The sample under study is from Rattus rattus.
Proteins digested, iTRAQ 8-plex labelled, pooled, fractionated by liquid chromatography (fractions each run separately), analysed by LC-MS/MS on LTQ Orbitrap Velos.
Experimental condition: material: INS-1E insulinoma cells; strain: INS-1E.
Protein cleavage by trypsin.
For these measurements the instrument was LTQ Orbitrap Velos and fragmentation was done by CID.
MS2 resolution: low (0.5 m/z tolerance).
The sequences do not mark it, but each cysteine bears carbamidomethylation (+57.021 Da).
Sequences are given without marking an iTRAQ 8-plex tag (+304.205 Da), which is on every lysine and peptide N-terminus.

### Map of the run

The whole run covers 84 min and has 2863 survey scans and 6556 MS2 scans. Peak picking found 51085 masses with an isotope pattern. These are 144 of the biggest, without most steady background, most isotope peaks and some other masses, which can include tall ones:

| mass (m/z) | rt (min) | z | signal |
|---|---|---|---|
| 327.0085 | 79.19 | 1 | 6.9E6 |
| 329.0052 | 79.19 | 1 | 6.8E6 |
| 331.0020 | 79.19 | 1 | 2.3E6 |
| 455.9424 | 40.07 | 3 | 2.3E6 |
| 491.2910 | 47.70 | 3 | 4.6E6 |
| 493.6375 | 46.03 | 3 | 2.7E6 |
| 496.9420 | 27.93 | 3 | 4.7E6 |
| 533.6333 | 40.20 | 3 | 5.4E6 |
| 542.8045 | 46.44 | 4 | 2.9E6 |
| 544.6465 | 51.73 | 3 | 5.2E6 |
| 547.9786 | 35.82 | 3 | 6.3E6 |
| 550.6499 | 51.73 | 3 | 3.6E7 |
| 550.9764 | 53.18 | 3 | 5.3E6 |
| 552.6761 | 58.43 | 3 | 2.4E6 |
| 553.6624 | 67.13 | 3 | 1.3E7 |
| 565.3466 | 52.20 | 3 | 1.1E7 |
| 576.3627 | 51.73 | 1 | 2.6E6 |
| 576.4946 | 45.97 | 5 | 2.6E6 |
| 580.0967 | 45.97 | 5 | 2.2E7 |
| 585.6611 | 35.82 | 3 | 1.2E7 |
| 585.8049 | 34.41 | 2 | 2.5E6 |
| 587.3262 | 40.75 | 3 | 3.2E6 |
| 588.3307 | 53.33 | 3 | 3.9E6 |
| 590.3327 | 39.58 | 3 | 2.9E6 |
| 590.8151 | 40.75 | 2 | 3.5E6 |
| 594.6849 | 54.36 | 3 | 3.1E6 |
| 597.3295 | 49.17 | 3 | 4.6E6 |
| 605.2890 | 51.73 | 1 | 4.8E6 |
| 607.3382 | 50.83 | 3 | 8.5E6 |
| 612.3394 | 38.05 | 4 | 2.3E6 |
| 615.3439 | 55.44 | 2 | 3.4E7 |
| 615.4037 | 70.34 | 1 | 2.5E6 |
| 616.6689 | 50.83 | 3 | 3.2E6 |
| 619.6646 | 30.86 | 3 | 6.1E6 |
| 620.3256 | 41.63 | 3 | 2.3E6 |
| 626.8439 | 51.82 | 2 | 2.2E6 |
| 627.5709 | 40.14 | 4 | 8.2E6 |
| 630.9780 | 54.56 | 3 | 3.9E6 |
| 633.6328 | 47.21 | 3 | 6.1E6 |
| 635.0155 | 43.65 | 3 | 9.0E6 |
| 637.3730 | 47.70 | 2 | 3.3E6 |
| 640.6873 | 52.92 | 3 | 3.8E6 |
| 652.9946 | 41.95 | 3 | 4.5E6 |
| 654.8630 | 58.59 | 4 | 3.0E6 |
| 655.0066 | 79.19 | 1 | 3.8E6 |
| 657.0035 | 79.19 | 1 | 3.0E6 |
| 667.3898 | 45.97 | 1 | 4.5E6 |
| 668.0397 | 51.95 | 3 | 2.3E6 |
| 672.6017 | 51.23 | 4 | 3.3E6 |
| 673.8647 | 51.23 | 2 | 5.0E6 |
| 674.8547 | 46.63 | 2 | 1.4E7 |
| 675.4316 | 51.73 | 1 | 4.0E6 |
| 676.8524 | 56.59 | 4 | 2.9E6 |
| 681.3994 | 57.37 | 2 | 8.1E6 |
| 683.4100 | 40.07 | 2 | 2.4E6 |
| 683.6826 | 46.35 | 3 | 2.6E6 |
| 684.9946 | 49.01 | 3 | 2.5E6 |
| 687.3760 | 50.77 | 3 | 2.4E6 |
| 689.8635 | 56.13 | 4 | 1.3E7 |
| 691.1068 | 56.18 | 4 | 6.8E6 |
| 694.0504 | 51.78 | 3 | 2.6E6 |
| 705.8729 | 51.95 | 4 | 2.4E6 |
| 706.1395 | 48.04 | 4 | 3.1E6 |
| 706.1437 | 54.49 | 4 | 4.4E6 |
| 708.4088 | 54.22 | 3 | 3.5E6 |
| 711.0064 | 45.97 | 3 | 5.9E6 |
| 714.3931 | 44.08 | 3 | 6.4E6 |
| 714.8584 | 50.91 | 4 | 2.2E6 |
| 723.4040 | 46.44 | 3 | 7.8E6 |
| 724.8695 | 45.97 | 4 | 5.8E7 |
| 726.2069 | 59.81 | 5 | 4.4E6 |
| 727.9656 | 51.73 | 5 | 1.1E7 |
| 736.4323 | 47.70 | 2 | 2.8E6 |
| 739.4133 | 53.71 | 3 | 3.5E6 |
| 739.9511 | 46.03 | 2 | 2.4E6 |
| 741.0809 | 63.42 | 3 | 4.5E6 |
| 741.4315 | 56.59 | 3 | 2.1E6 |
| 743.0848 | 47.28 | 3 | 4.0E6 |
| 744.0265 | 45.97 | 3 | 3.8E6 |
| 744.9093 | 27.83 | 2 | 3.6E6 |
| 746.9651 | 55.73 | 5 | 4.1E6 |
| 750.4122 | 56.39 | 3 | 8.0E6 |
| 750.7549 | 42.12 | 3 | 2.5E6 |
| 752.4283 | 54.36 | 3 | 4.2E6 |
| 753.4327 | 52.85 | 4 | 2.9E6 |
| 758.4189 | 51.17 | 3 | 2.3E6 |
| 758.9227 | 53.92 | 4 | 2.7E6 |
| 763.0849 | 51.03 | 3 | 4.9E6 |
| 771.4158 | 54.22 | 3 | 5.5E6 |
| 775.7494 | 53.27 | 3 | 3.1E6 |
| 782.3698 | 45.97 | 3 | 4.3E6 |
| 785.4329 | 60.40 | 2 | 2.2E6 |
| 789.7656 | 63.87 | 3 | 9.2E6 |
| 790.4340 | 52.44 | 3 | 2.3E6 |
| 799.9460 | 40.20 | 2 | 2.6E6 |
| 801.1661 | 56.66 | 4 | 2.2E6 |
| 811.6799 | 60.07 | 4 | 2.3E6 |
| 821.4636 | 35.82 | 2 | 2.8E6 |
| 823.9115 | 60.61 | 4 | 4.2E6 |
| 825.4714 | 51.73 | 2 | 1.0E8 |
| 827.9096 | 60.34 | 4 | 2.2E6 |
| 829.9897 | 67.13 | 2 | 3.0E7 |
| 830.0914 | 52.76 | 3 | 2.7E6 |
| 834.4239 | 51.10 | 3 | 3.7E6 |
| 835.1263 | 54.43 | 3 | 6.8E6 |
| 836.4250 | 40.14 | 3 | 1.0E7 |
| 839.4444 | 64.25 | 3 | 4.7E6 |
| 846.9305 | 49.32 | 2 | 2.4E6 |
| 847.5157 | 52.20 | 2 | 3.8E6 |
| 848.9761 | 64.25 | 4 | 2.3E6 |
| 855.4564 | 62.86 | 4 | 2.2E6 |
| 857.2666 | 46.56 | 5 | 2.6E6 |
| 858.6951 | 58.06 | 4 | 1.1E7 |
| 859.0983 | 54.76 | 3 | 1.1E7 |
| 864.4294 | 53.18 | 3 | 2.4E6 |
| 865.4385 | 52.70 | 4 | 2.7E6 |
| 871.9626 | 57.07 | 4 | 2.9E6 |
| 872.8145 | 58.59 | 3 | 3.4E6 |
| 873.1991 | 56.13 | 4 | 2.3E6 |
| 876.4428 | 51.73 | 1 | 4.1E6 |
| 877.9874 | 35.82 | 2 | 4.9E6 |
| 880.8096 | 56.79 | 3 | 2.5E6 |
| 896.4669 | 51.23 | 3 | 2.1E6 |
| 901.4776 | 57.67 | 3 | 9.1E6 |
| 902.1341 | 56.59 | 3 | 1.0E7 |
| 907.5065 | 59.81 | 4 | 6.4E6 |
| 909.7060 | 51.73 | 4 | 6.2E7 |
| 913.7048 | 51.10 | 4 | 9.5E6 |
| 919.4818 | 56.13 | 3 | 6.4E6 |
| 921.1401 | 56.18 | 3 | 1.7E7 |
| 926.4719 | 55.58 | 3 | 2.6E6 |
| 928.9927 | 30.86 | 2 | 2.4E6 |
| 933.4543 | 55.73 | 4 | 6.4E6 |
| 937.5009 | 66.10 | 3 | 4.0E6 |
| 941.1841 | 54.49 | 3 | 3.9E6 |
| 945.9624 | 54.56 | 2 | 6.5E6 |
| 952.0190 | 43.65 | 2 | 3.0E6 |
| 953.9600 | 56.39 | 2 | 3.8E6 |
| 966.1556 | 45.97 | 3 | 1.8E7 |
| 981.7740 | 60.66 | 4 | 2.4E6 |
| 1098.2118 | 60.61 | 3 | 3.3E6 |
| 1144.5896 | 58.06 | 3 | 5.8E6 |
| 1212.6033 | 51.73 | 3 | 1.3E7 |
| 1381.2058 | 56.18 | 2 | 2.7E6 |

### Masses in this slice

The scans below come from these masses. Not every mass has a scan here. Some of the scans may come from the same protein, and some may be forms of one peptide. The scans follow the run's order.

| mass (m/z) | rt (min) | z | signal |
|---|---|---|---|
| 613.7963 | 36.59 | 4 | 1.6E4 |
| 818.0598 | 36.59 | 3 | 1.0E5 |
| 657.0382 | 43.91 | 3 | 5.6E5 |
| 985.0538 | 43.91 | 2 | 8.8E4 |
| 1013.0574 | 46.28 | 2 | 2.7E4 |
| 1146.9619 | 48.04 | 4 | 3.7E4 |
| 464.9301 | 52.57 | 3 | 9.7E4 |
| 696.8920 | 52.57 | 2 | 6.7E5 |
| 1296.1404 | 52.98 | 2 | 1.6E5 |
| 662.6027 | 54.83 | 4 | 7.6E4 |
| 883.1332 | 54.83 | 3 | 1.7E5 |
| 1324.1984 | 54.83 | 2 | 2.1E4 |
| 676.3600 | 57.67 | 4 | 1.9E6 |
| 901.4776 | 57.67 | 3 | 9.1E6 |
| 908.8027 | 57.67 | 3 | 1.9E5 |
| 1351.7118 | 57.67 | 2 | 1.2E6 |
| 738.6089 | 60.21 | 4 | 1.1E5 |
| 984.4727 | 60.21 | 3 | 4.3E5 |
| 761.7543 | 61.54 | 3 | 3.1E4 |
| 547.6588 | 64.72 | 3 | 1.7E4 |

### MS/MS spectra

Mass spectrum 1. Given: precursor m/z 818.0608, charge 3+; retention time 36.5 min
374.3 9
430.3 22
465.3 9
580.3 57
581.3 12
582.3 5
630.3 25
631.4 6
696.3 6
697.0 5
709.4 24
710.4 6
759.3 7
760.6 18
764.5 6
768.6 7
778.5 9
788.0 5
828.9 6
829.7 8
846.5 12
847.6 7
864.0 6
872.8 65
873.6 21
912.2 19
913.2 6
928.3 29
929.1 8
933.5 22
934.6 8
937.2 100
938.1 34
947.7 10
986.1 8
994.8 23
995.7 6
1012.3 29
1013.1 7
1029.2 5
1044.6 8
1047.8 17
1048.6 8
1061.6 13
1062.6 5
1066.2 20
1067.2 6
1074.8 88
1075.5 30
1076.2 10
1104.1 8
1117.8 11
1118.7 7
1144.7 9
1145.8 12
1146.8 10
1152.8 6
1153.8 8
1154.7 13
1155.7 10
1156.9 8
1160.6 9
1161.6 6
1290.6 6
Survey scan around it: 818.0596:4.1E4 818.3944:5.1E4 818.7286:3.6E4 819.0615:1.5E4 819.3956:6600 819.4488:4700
Candidate sequences:
  CDESPNREVQSSEAEALAR (99%)
Source protein: DIRAS family GTPase 2 (Diras2, A0A8I5ZKR8, Rattus norvegicus)
Peak annotations:
430.3  y4
465.3  b1
580.3  b2
581.3  b2 isotope
630.3  y6
631.4  y6 isotope
696.3  b9 2+
709.4  b3
710.4  b3 isotope
759.3  y7
760.6  b10 2+
778.5  b4-H2O
828.9  y15 2+
846.5  y8
872.8  y16 2+
912.2  b13 2+
933.5  y9
934.6  y9 isotope
937.2  y17 2+
947.7  b14 2+
994.8  y18 2+
1012.3  b15 2+
1044.6  y10-NH3
1047.8  b16 2+
1061.6  y10
1062.6  y10 isotope
1104.1  b17 2+
1160.6  y11
1161.6  y11 isotope

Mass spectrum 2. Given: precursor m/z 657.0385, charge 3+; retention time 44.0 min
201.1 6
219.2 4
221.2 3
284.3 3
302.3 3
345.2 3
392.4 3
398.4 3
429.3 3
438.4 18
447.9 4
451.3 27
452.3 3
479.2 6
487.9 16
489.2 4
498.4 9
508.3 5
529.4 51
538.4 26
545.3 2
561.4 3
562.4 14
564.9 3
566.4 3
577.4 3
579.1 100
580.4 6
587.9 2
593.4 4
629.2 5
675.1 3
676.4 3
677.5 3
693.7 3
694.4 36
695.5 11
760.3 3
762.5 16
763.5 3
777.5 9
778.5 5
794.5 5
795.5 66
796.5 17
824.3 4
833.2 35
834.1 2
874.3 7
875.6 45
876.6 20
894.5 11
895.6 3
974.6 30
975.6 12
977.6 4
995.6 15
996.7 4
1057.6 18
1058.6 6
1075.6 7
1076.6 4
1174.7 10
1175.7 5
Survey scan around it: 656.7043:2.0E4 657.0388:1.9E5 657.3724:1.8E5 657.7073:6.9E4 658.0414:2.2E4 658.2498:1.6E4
Candidate sequences:
  SSPADLVTVTDQK (99%)
Source protein: Inositol monophosphatase 1 (Impa1, P97697, Rattus norvegicus)
Peak annotations:
392.4  b1
398.4  y4 2+
429.3  b6-H2O 2+
438.4  b6 2+
447.9  y5 2+
451.3  y1
452.3  y1 isotope
487.9  b7 2+
498.4  y6 2+
529.4  b8-H2O 2+
538.4  b8 2+
562.4  y2-NH3
579.1  b9-H2O 2+
587.9  b9 2+
676.4  y3-H2O
677.5  y3-NH3
694.4  y3
695.5  y3 isotope
762.5  b5
763.5  b5 isotope
777.5  y4-H2O
795.5  y4
796.5  y4 isotope
875.6  b6
894.5  y5
895.6  y5 isotope
974.6  b7
975.6  b7 isotope
977.6  y6-H2O
995.6  y6
996.7  y6 isotope
1057.6  b8-H2O
1058.6  b8-H2O isotope
1075.6  b8
1076.6  b8 isotope
1174.7  b9
1175.7  b9 isotope

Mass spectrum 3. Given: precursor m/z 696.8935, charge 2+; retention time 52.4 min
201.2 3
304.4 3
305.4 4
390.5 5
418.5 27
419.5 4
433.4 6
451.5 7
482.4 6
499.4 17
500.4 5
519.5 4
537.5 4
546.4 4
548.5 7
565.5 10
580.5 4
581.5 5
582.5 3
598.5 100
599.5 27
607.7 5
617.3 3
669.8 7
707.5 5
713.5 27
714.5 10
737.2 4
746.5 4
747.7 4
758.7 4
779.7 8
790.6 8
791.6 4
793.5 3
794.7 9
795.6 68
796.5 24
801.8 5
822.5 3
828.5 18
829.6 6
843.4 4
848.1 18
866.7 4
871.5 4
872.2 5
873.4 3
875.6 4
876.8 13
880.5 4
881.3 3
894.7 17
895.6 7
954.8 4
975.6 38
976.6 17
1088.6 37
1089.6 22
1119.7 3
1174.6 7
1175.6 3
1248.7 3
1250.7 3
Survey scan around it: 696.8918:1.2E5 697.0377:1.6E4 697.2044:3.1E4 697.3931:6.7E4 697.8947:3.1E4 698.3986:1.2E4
Candidate sequences:
  LFDDVPQVR (99%)
Source protein: Dynein, axonemal, assembly factor 5 (Dnaaf5, A0ABK0LDA6, Rattus norvegicus)
Peak annotations:
390.5  a1
418.5  b1
419.5  b1 isotope
482.4  y4-NH3
499.4  y4
500.4  y4 isotope
537.5  a2
548.5  b2-NH3
565.5  b2
580.5  y5-H2O
581.5  y5-NH3
598.5  y5
599.5  y5 isotope
713.5  y6
714.5  y6 isotope
795.6  b4
796.5  b4 isotope
828.5  y7
829.6  y7 isotope
894.7  b5
895.6  b5 isotope
975.6  y8
976.6  y8 isotope
1119.7  b7

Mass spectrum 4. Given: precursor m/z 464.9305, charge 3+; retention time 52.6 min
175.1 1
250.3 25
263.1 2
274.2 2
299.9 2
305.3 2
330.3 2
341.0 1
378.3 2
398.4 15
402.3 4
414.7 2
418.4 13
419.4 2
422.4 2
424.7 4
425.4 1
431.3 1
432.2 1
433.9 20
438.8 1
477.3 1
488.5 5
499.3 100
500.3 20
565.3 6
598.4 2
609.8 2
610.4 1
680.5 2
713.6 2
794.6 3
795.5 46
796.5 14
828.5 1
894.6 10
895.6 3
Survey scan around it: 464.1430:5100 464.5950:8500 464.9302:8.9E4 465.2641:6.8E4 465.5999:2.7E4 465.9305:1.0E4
Same neutral mass as scan 3, in a different charge state and at about the same time. The peaks in common include scan 3's b1, b2, b4, b5, y4, y5 and y7.
Candidate sequences:
  LFDDVPQVR (99%)
Source protein: Dynein, axonemal, assembly factor 5 (Dnaaf5, A0ABK0LDA6, Rattus norvegicus)
Peak annotations:
250.3  y4 2+
398.4  b4 2+
402.3  y3
414.7  y7 2+
418.4  b1
419.4  b1 isotope
488.5  y8 2+
499.3  y4
500.3  y4 isotope
565.3  b2
598.4  y5
680.5  b3
795.5  b4
796.5  b4 isotope
828.5  y7
894.6  b5
895.6  b5 isotope

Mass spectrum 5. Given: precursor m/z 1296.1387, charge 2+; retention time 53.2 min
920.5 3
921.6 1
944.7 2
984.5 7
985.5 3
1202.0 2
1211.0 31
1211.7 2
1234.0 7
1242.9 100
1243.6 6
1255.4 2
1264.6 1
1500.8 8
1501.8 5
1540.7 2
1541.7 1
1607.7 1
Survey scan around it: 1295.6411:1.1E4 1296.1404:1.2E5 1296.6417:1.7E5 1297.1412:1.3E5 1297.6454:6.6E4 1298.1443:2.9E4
Candidate sequences: no peptide assigned

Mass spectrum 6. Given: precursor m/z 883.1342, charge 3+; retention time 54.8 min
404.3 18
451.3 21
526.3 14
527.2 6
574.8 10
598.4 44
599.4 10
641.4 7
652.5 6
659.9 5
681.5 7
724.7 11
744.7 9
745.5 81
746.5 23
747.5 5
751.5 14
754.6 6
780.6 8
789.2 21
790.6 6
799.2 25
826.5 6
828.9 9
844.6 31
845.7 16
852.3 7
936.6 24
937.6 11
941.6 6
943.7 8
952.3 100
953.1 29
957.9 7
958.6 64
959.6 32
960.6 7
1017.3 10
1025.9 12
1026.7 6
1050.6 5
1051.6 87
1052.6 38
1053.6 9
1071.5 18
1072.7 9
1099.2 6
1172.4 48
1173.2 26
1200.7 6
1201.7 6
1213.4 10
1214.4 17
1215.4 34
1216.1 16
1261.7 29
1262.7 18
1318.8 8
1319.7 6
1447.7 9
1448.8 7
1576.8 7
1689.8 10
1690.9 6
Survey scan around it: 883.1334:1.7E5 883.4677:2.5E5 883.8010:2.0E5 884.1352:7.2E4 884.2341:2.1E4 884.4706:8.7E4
Candidate sequences:
  VTM(+15.99)VNADPLGEEINVM(+15.99)FK (99%)
Source protein: Phosphatidylinositol 4-phosphate 3-kinase C2 domain-containing subunit alpha (Pik3c2a, D3ZTF6, Rattus norvegicus)
Peak annotations:
404.3  b1
451.3  y1
598.4  y2
599.4  y2 isotope
652.5  b3
659.9  b10 2+
724.7  b11 2+
745.5  y3
746.5  y3 isotope
751.5  b4
789.2  b12 2+
799.2  y11 2+
826.5  y4-H2O
844.6  y4
936.6  b6
937.6  b6 isotope
941.6  y5-NH3
952.3  b15 2+
958.6  y5
959.6  y5 isotope
1025.9  b16 2+
1051.6  b7
1052.6  b7 isotope
1071.5  y6
1072.7  y6 isotope
1099.2  b17 2+
1200.7  y7
1201.7  y7 isotope
1261.7  b9
1262.7  b9 isotope
1318.8  b10
1319.7  b10 isotope
1447.7  b11
1448.8  b11 isotope
1576.8  b12
1689.8  b13
1690.9  b13 isotope

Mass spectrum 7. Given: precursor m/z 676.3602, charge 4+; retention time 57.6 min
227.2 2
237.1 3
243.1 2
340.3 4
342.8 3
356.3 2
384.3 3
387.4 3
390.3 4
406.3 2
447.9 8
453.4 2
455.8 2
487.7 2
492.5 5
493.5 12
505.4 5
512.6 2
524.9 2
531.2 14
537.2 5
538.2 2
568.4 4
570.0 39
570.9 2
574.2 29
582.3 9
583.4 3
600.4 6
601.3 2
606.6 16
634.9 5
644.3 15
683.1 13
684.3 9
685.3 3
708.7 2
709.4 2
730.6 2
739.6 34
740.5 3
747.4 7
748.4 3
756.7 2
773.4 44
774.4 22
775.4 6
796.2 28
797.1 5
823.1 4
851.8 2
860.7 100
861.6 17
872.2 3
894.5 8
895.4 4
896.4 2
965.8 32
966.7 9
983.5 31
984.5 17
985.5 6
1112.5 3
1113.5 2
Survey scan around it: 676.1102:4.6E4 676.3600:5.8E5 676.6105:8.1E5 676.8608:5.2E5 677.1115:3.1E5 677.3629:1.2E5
Candidate sequences:
  TNGKEPELLEPIPYEFM(+15.99)A (99%)
Source protein: Large ribosomal subunit protein eL21 (Rpl21, P20280, Rattus norvegicus)
Peak annotations:
237.1  y2
384.3  y3
406.3  b1
505.4  b4 2+
570.0  b5 2+
683.1  b7 2+
739.6  b8 2+
773.4  y6
774.4  y6 isotope
796.2  b9 2+
860.7  b10 2+
965.8  b12 2+
983.5  y8
984.5  y8 isotope
1112.5  y9
1113.5  y9 isotope

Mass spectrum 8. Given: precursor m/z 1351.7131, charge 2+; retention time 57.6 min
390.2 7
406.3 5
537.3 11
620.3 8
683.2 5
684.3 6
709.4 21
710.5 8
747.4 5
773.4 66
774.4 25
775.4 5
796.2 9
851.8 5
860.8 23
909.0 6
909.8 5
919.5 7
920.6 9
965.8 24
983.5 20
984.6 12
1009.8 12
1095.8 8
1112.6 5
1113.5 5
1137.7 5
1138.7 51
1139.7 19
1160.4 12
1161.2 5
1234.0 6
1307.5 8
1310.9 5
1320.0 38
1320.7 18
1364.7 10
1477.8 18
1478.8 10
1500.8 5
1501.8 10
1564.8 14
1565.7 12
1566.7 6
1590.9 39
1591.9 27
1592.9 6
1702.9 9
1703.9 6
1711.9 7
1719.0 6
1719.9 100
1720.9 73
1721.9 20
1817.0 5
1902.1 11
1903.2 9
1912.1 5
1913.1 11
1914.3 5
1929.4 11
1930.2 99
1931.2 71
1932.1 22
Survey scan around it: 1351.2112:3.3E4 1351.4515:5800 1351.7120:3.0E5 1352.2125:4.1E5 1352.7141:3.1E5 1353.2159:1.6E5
Same neutral mass as scan 7, at another charge and at about the same time. Shared peaks include that scan's b1, b9 2+, b10 2+, b12 2+, y6, y8 and y9.
Candidate sequences:
  TNGKEPELLEPIPYEFM(+15.99)A (99%)
Source protein: Large ribosomal subunit protein eL21 (Rpl21, P20280, Rattus norvegicus)
Peak annotations:
406.3  b1
773.4  y6
774.4  y6 isotope
796.2  b9 2+
860.8  b10 2+
965.8  b12 2+
983.5  y8
984.6  y8 isotope
1009.8  b4
1095.8  b14 2+
1112.6  y9
1113.5  y9 isotope
1138.7  b5
1139.7  b5 isotope
1160.4  b15 2+
1364.7  b7
1477.8  b8
1478.8  b8 isotope
1564.8  y13
1565.7  y13 isotope
1590.9  b9
1591.9  b9 isotope
1719.9  b10
1720.9  b10 isotope
1817.0  b11
1902.1  a12
1912.1  b12-H2O
1913.1  b12-NH3
1914.3  b12-NH3 isotope
1930.2  b12
1931.2  b12 isotope

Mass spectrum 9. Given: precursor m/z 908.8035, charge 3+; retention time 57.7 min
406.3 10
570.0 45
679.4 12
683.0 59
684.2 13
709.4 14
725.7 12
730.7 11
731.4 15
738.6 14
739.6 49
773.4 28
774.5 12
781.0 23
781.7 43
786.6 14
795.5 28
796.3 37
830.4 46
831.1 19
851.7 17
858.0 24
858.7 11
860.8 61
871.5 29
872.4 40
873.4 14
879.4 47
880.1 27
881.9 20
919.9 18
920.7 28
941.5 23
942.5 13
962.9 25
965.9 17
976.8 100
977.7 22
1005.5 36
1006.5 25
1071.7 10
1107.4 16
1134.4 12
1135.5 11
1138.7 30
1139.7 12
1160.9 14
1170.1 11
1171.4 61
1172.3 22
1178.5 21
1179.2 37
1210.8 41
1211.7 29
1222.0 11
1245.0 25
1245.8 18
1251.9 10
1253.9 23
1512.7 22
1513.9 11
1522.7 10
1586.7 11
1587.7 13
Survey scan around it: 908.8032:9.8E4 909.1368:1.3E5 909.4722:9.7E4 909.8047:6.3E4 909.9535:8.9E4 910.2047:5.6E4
Compared with scan 7, this peptide measures about 21.98 Da heavier. Recurring here: that scan's b1, b5 2+, b7 2+, b8 2+, b9 2+ and y6. Shifted by that mass, divided by the ion's charge: scan 7's b10 2+ to 871.5, b12 2+ to 976.8, y9 to 1134.4.
Candidate sequences:
  TNGKEPELLEPIPYEFM(+15.99)A, carrying a sodium ion in place of a proton (+21.982 Da) at an undetermined site (75%)
  TNGKEPELLEPIP(+15.99)YEFMA, carrying a sodium ion in place of a proton (+21.982 Da) at an undetermined site (10%)
The fragments leave the site open.
Source protein: Large ribosomal subunit protein eL21 (Rpl21, P20280, Rattus norvegicus)
Peak annotations, assuming the first:
406.3  b1
570.0  b5 2+
683.0  b7 2+
739.6  b8 2+
773.4  y6
774.5  y6 isotope
796.3  b9 2+
871.5  b10 2+
919.9  b11 2+
976.8  b12 2+
1134.4  y9
1138.7  b5
1139.7  b5 isotope
1171.4  b15 2+
1245.0  b16 2+
1586.7  y13
1587.7  y13 isotope

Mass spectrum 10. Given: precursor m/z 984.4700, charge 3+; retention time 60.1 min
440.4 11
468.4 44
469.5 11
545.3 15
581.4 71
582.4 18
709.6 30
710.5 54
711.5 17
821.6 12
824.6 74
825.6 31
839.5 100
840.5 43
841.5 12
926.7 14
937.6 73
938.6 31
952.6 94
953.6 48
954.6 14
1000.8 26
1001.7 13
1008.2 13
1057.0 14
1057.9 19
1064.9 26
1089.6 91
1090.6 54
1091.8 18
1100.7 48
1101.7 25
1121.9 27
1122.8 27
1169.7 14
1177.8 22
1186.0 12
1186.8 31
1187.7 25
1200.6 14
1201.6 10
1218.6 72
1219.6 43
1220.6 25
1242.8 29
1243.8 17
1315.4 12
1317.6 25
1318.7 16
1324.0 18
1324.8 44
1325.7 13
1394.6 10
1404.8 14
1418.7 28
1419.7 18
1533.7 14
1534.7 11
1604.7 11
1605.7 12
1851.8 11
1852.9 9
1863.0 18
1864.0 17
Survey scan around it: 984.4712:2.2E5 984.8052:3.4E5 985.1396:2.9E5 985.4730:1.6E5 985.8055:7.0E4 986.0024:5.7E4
Candidate sequences:
  YIQDIYSCGETVEHLEESTAFR (99%)
Source protein: Cell division cycle 23 (Cdc23, A0A8I6AB31, Rattus norvegicus)
Peak annotations:
440.4  a1
468.4  b1
469.5  b1 isotope
545.3  y9 2+
581.4  y5
582.4  y5 isotope
709.6  b3
710.5  y6
711.5  y6 isotope
821.6  y7-H2O
824.6  b4
825.6  b4 isotope
839.5  y7
840.5  y7 isotope
926.7  y16 2+
937.6  b5
938.6  b5 isotope
952.6  y8
953.6  y8 isotope
1000.8  b14 2+
1008.2  y17 2+
1057.0  b15 2+
1064.9  y18 2+
1089.6  y9
1090.6  y9 isotope
1100.7  b6
1101.7  b6 isotope
1121.9  b16 2+ or y19 2+
1169.7  b7-H2O
1186.0  y20 2+ or b17 2+
1200.6  y10-H2O
1218.6  y10
1219.6  y10 isotope
1242.8  y21 2+
1317.6  y11
1318.7  y11 isotope
1404.8  b9
1418.7  y12
1419.7  y12 isotope
1533.7  b10
1534.7  b10 isotope
1604.7  y14
1605.7  y14 isotope
1851.8  y16
1852.9  y16 isotope
1863.0  b13
1864.0  b13 isotope

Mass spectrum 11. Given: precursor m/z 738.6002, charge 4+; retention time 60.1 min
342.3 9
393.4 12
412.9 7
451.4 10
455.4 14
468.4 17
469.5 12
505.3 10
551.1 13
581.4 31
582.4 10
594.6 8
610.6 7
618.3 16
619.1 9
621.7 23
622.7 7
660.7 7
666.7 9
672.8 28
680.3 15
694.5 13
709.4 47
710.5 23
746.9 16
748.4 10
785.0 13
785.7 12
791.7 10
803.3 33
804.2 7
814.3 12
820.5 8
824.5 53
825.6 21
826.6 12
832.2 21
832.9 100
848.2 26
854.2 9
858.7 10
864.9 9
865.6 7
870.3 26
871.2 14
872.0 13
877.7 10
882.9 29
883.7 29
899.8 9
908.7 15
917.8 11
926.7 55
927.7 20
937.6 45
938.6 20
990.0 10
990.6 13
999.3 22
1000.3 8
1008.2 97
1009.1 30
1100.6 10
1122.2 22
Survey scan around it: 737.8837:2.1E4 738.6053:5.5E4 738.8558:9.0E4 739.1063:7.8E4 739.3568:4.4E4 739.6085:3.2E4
The same neutral mass as scan 10, in a different charge state and at about the same time. The peaks in common include that scan's b1, b3, b4, b5, b6, y16 2+ and y17 2+.
Candidate sequences:
  YIQDIYSCGETVEHLEESTAFR (90%)
Source protein: Cell division cycle 23 (Cdc23, A0A8I6AB31, Rattus norvegicus)
Peak annotations:
393.4  y3
412.9  b4 2+
468.4  b1
581.4  y5 or b2
594.6  b7 2+
709.4  b3
803.3  y14 2+
824.5  b4
825.6  b4 isotope
926.7  y16 2+
937.6  b5
938.6  b5 isotope
1008.2  y17 2+
1100.6  b6

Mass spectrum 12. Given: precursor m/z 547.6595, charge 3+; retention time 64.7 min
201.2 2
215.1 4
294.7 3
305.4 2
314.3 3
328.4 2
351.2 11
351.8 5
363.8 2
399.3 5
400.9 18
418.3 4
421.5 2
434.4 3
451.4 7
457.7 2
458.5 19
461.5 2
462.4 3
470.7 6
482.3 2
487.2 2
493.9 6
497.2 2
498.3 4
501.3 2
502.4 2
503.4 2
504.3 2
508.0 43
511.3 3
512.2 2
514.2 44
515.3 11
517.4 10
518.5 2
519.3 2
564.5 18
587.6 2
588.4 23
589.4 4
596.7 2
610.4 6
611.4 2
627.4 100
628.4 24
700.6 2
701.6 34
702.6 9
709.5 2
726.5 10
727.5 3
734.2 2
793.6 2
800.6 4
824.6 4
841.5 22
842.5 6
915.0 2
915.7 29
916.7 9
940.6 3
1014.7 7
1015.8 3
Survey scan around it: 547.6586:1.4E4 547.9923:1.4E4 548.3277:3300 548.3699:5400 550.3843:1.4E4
Candidate sequences:
  LVAIVDVID(-18.01)QNR (80%)
Source protein: Large ribosomal subunit protein eL14 (Rpl14, Q63507, Rattus norvegicus), if the peptide is right
Peak annotations:
314.3  y5 2+
351.2  b4 2+
363.8  y6 2+
399.3  y3-H2O
400.9  b5 2+
418.3  b1
421.5  y7 2+
458.5  b6 2+
497.2  y4-NH3
508.0  b7 2+
514.2  y4
515.3  y4 isotope
517.4  b2
518.5  b2 isotope
564.5  b8 2+
588.4  b3
589.4  b3 isotope
627.4  y5
628.4  y5 isotope
701.6  b4
702.6  b4 isotope
726.5  y6
727.5  y6 isotope
800.6  b5
841.5  y7
842.5  y7 isotope
915.7  b6
916.7  b6 isotope
940.6  y8
1014.7  b7
1015.8  b7 isotope

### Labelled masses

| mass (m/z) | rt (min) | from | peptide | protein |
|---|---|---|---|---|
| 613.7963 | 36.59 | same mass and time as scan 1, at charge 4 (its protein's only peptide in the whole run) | CDESPNREVQSSEAEALAR | Diras2 (rests on one peptide) |
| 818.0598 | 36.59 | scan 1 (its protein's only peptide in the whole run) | CDESPNREVQSSEAEALAR | Diras2 (rests on one peptide) |
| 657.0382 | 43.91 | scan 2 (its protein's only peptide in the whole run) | SSPADLVTVTDQK | Impa1 (rests on one peptide) |
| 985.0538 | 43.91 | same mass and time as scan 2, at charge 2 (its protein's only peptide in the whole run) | SSPADLVTVTDQK | Impa1 (rests on one peptide) |
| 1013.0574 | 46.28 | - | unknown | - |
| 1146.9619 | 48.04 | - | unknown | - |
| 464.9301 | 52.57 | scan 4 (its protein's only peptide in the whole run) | LFDDVPQVR | Dnaaf5 (rests on one peptide) |
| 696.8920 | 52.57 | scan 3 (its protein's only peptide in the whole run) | LFDDVPQVR | Dnaaf5 (rests on one peptide) |
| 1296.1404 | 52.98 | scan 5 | unknown | - |
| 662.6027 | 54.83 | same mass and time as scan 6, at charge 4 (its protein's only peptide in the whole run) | VTM(+15.99)VNADPLGEEINVM(+15.99)FK | Pik3c2a (rests on one peptide) |
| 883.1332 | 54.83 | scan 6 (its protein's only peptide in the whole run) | VTM(+15.99)VNADPLGEEINVM(+15.99)FK | Pik3c2a (rests on one peptide) |
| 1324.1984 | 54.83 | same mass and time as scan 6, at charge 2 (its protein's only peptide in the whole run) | VTM(+15.99)VNADPLGEEINVM(+15.99)FK | Pik3c2a (rests on one peptide) |
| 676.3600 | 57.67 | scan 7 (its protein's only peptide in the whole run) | TNGKEPELLEPIPYEFM(+15.99)A | Rpl21 (rests on one peptide) |
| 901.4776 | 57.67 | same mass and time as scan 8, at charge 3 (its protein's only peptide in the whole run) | TNGKEPELLEPIPYEFM(+15.99)A | Rpl21 (rests on one peptide) |
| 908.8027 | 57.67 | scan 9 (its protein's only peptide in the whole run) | TNGKEPELLEPIPYEFM(+15.99)A plus a sodium ion in place of a proton (+21.982 Da), site not determined (site uncertain) | Rpl21 (rests on one peptide) |
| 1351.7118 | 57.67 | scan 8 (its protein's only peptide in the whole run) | TNGKEPELLEPIPYEFM(+15.99)A | Rpl21 (rests on one peptide) |
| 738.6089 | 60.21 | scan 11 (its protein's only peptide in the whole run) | YIQDIYSCGETVEHLEESTAFR | Cdc23 (rests on one peptide) |
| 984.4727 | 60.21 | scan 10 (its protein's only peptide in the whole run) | YIQDIYSCGETVEHLEESTAFR | Cdc23 (rests on one peptide) |
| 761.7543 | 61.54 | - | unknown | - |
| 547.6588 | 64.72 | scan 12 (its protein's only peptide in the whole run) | LVAIVDVID(-18.01)QNR (uncertain) | Rpl14, if the peptide is right (rests on one peptide) |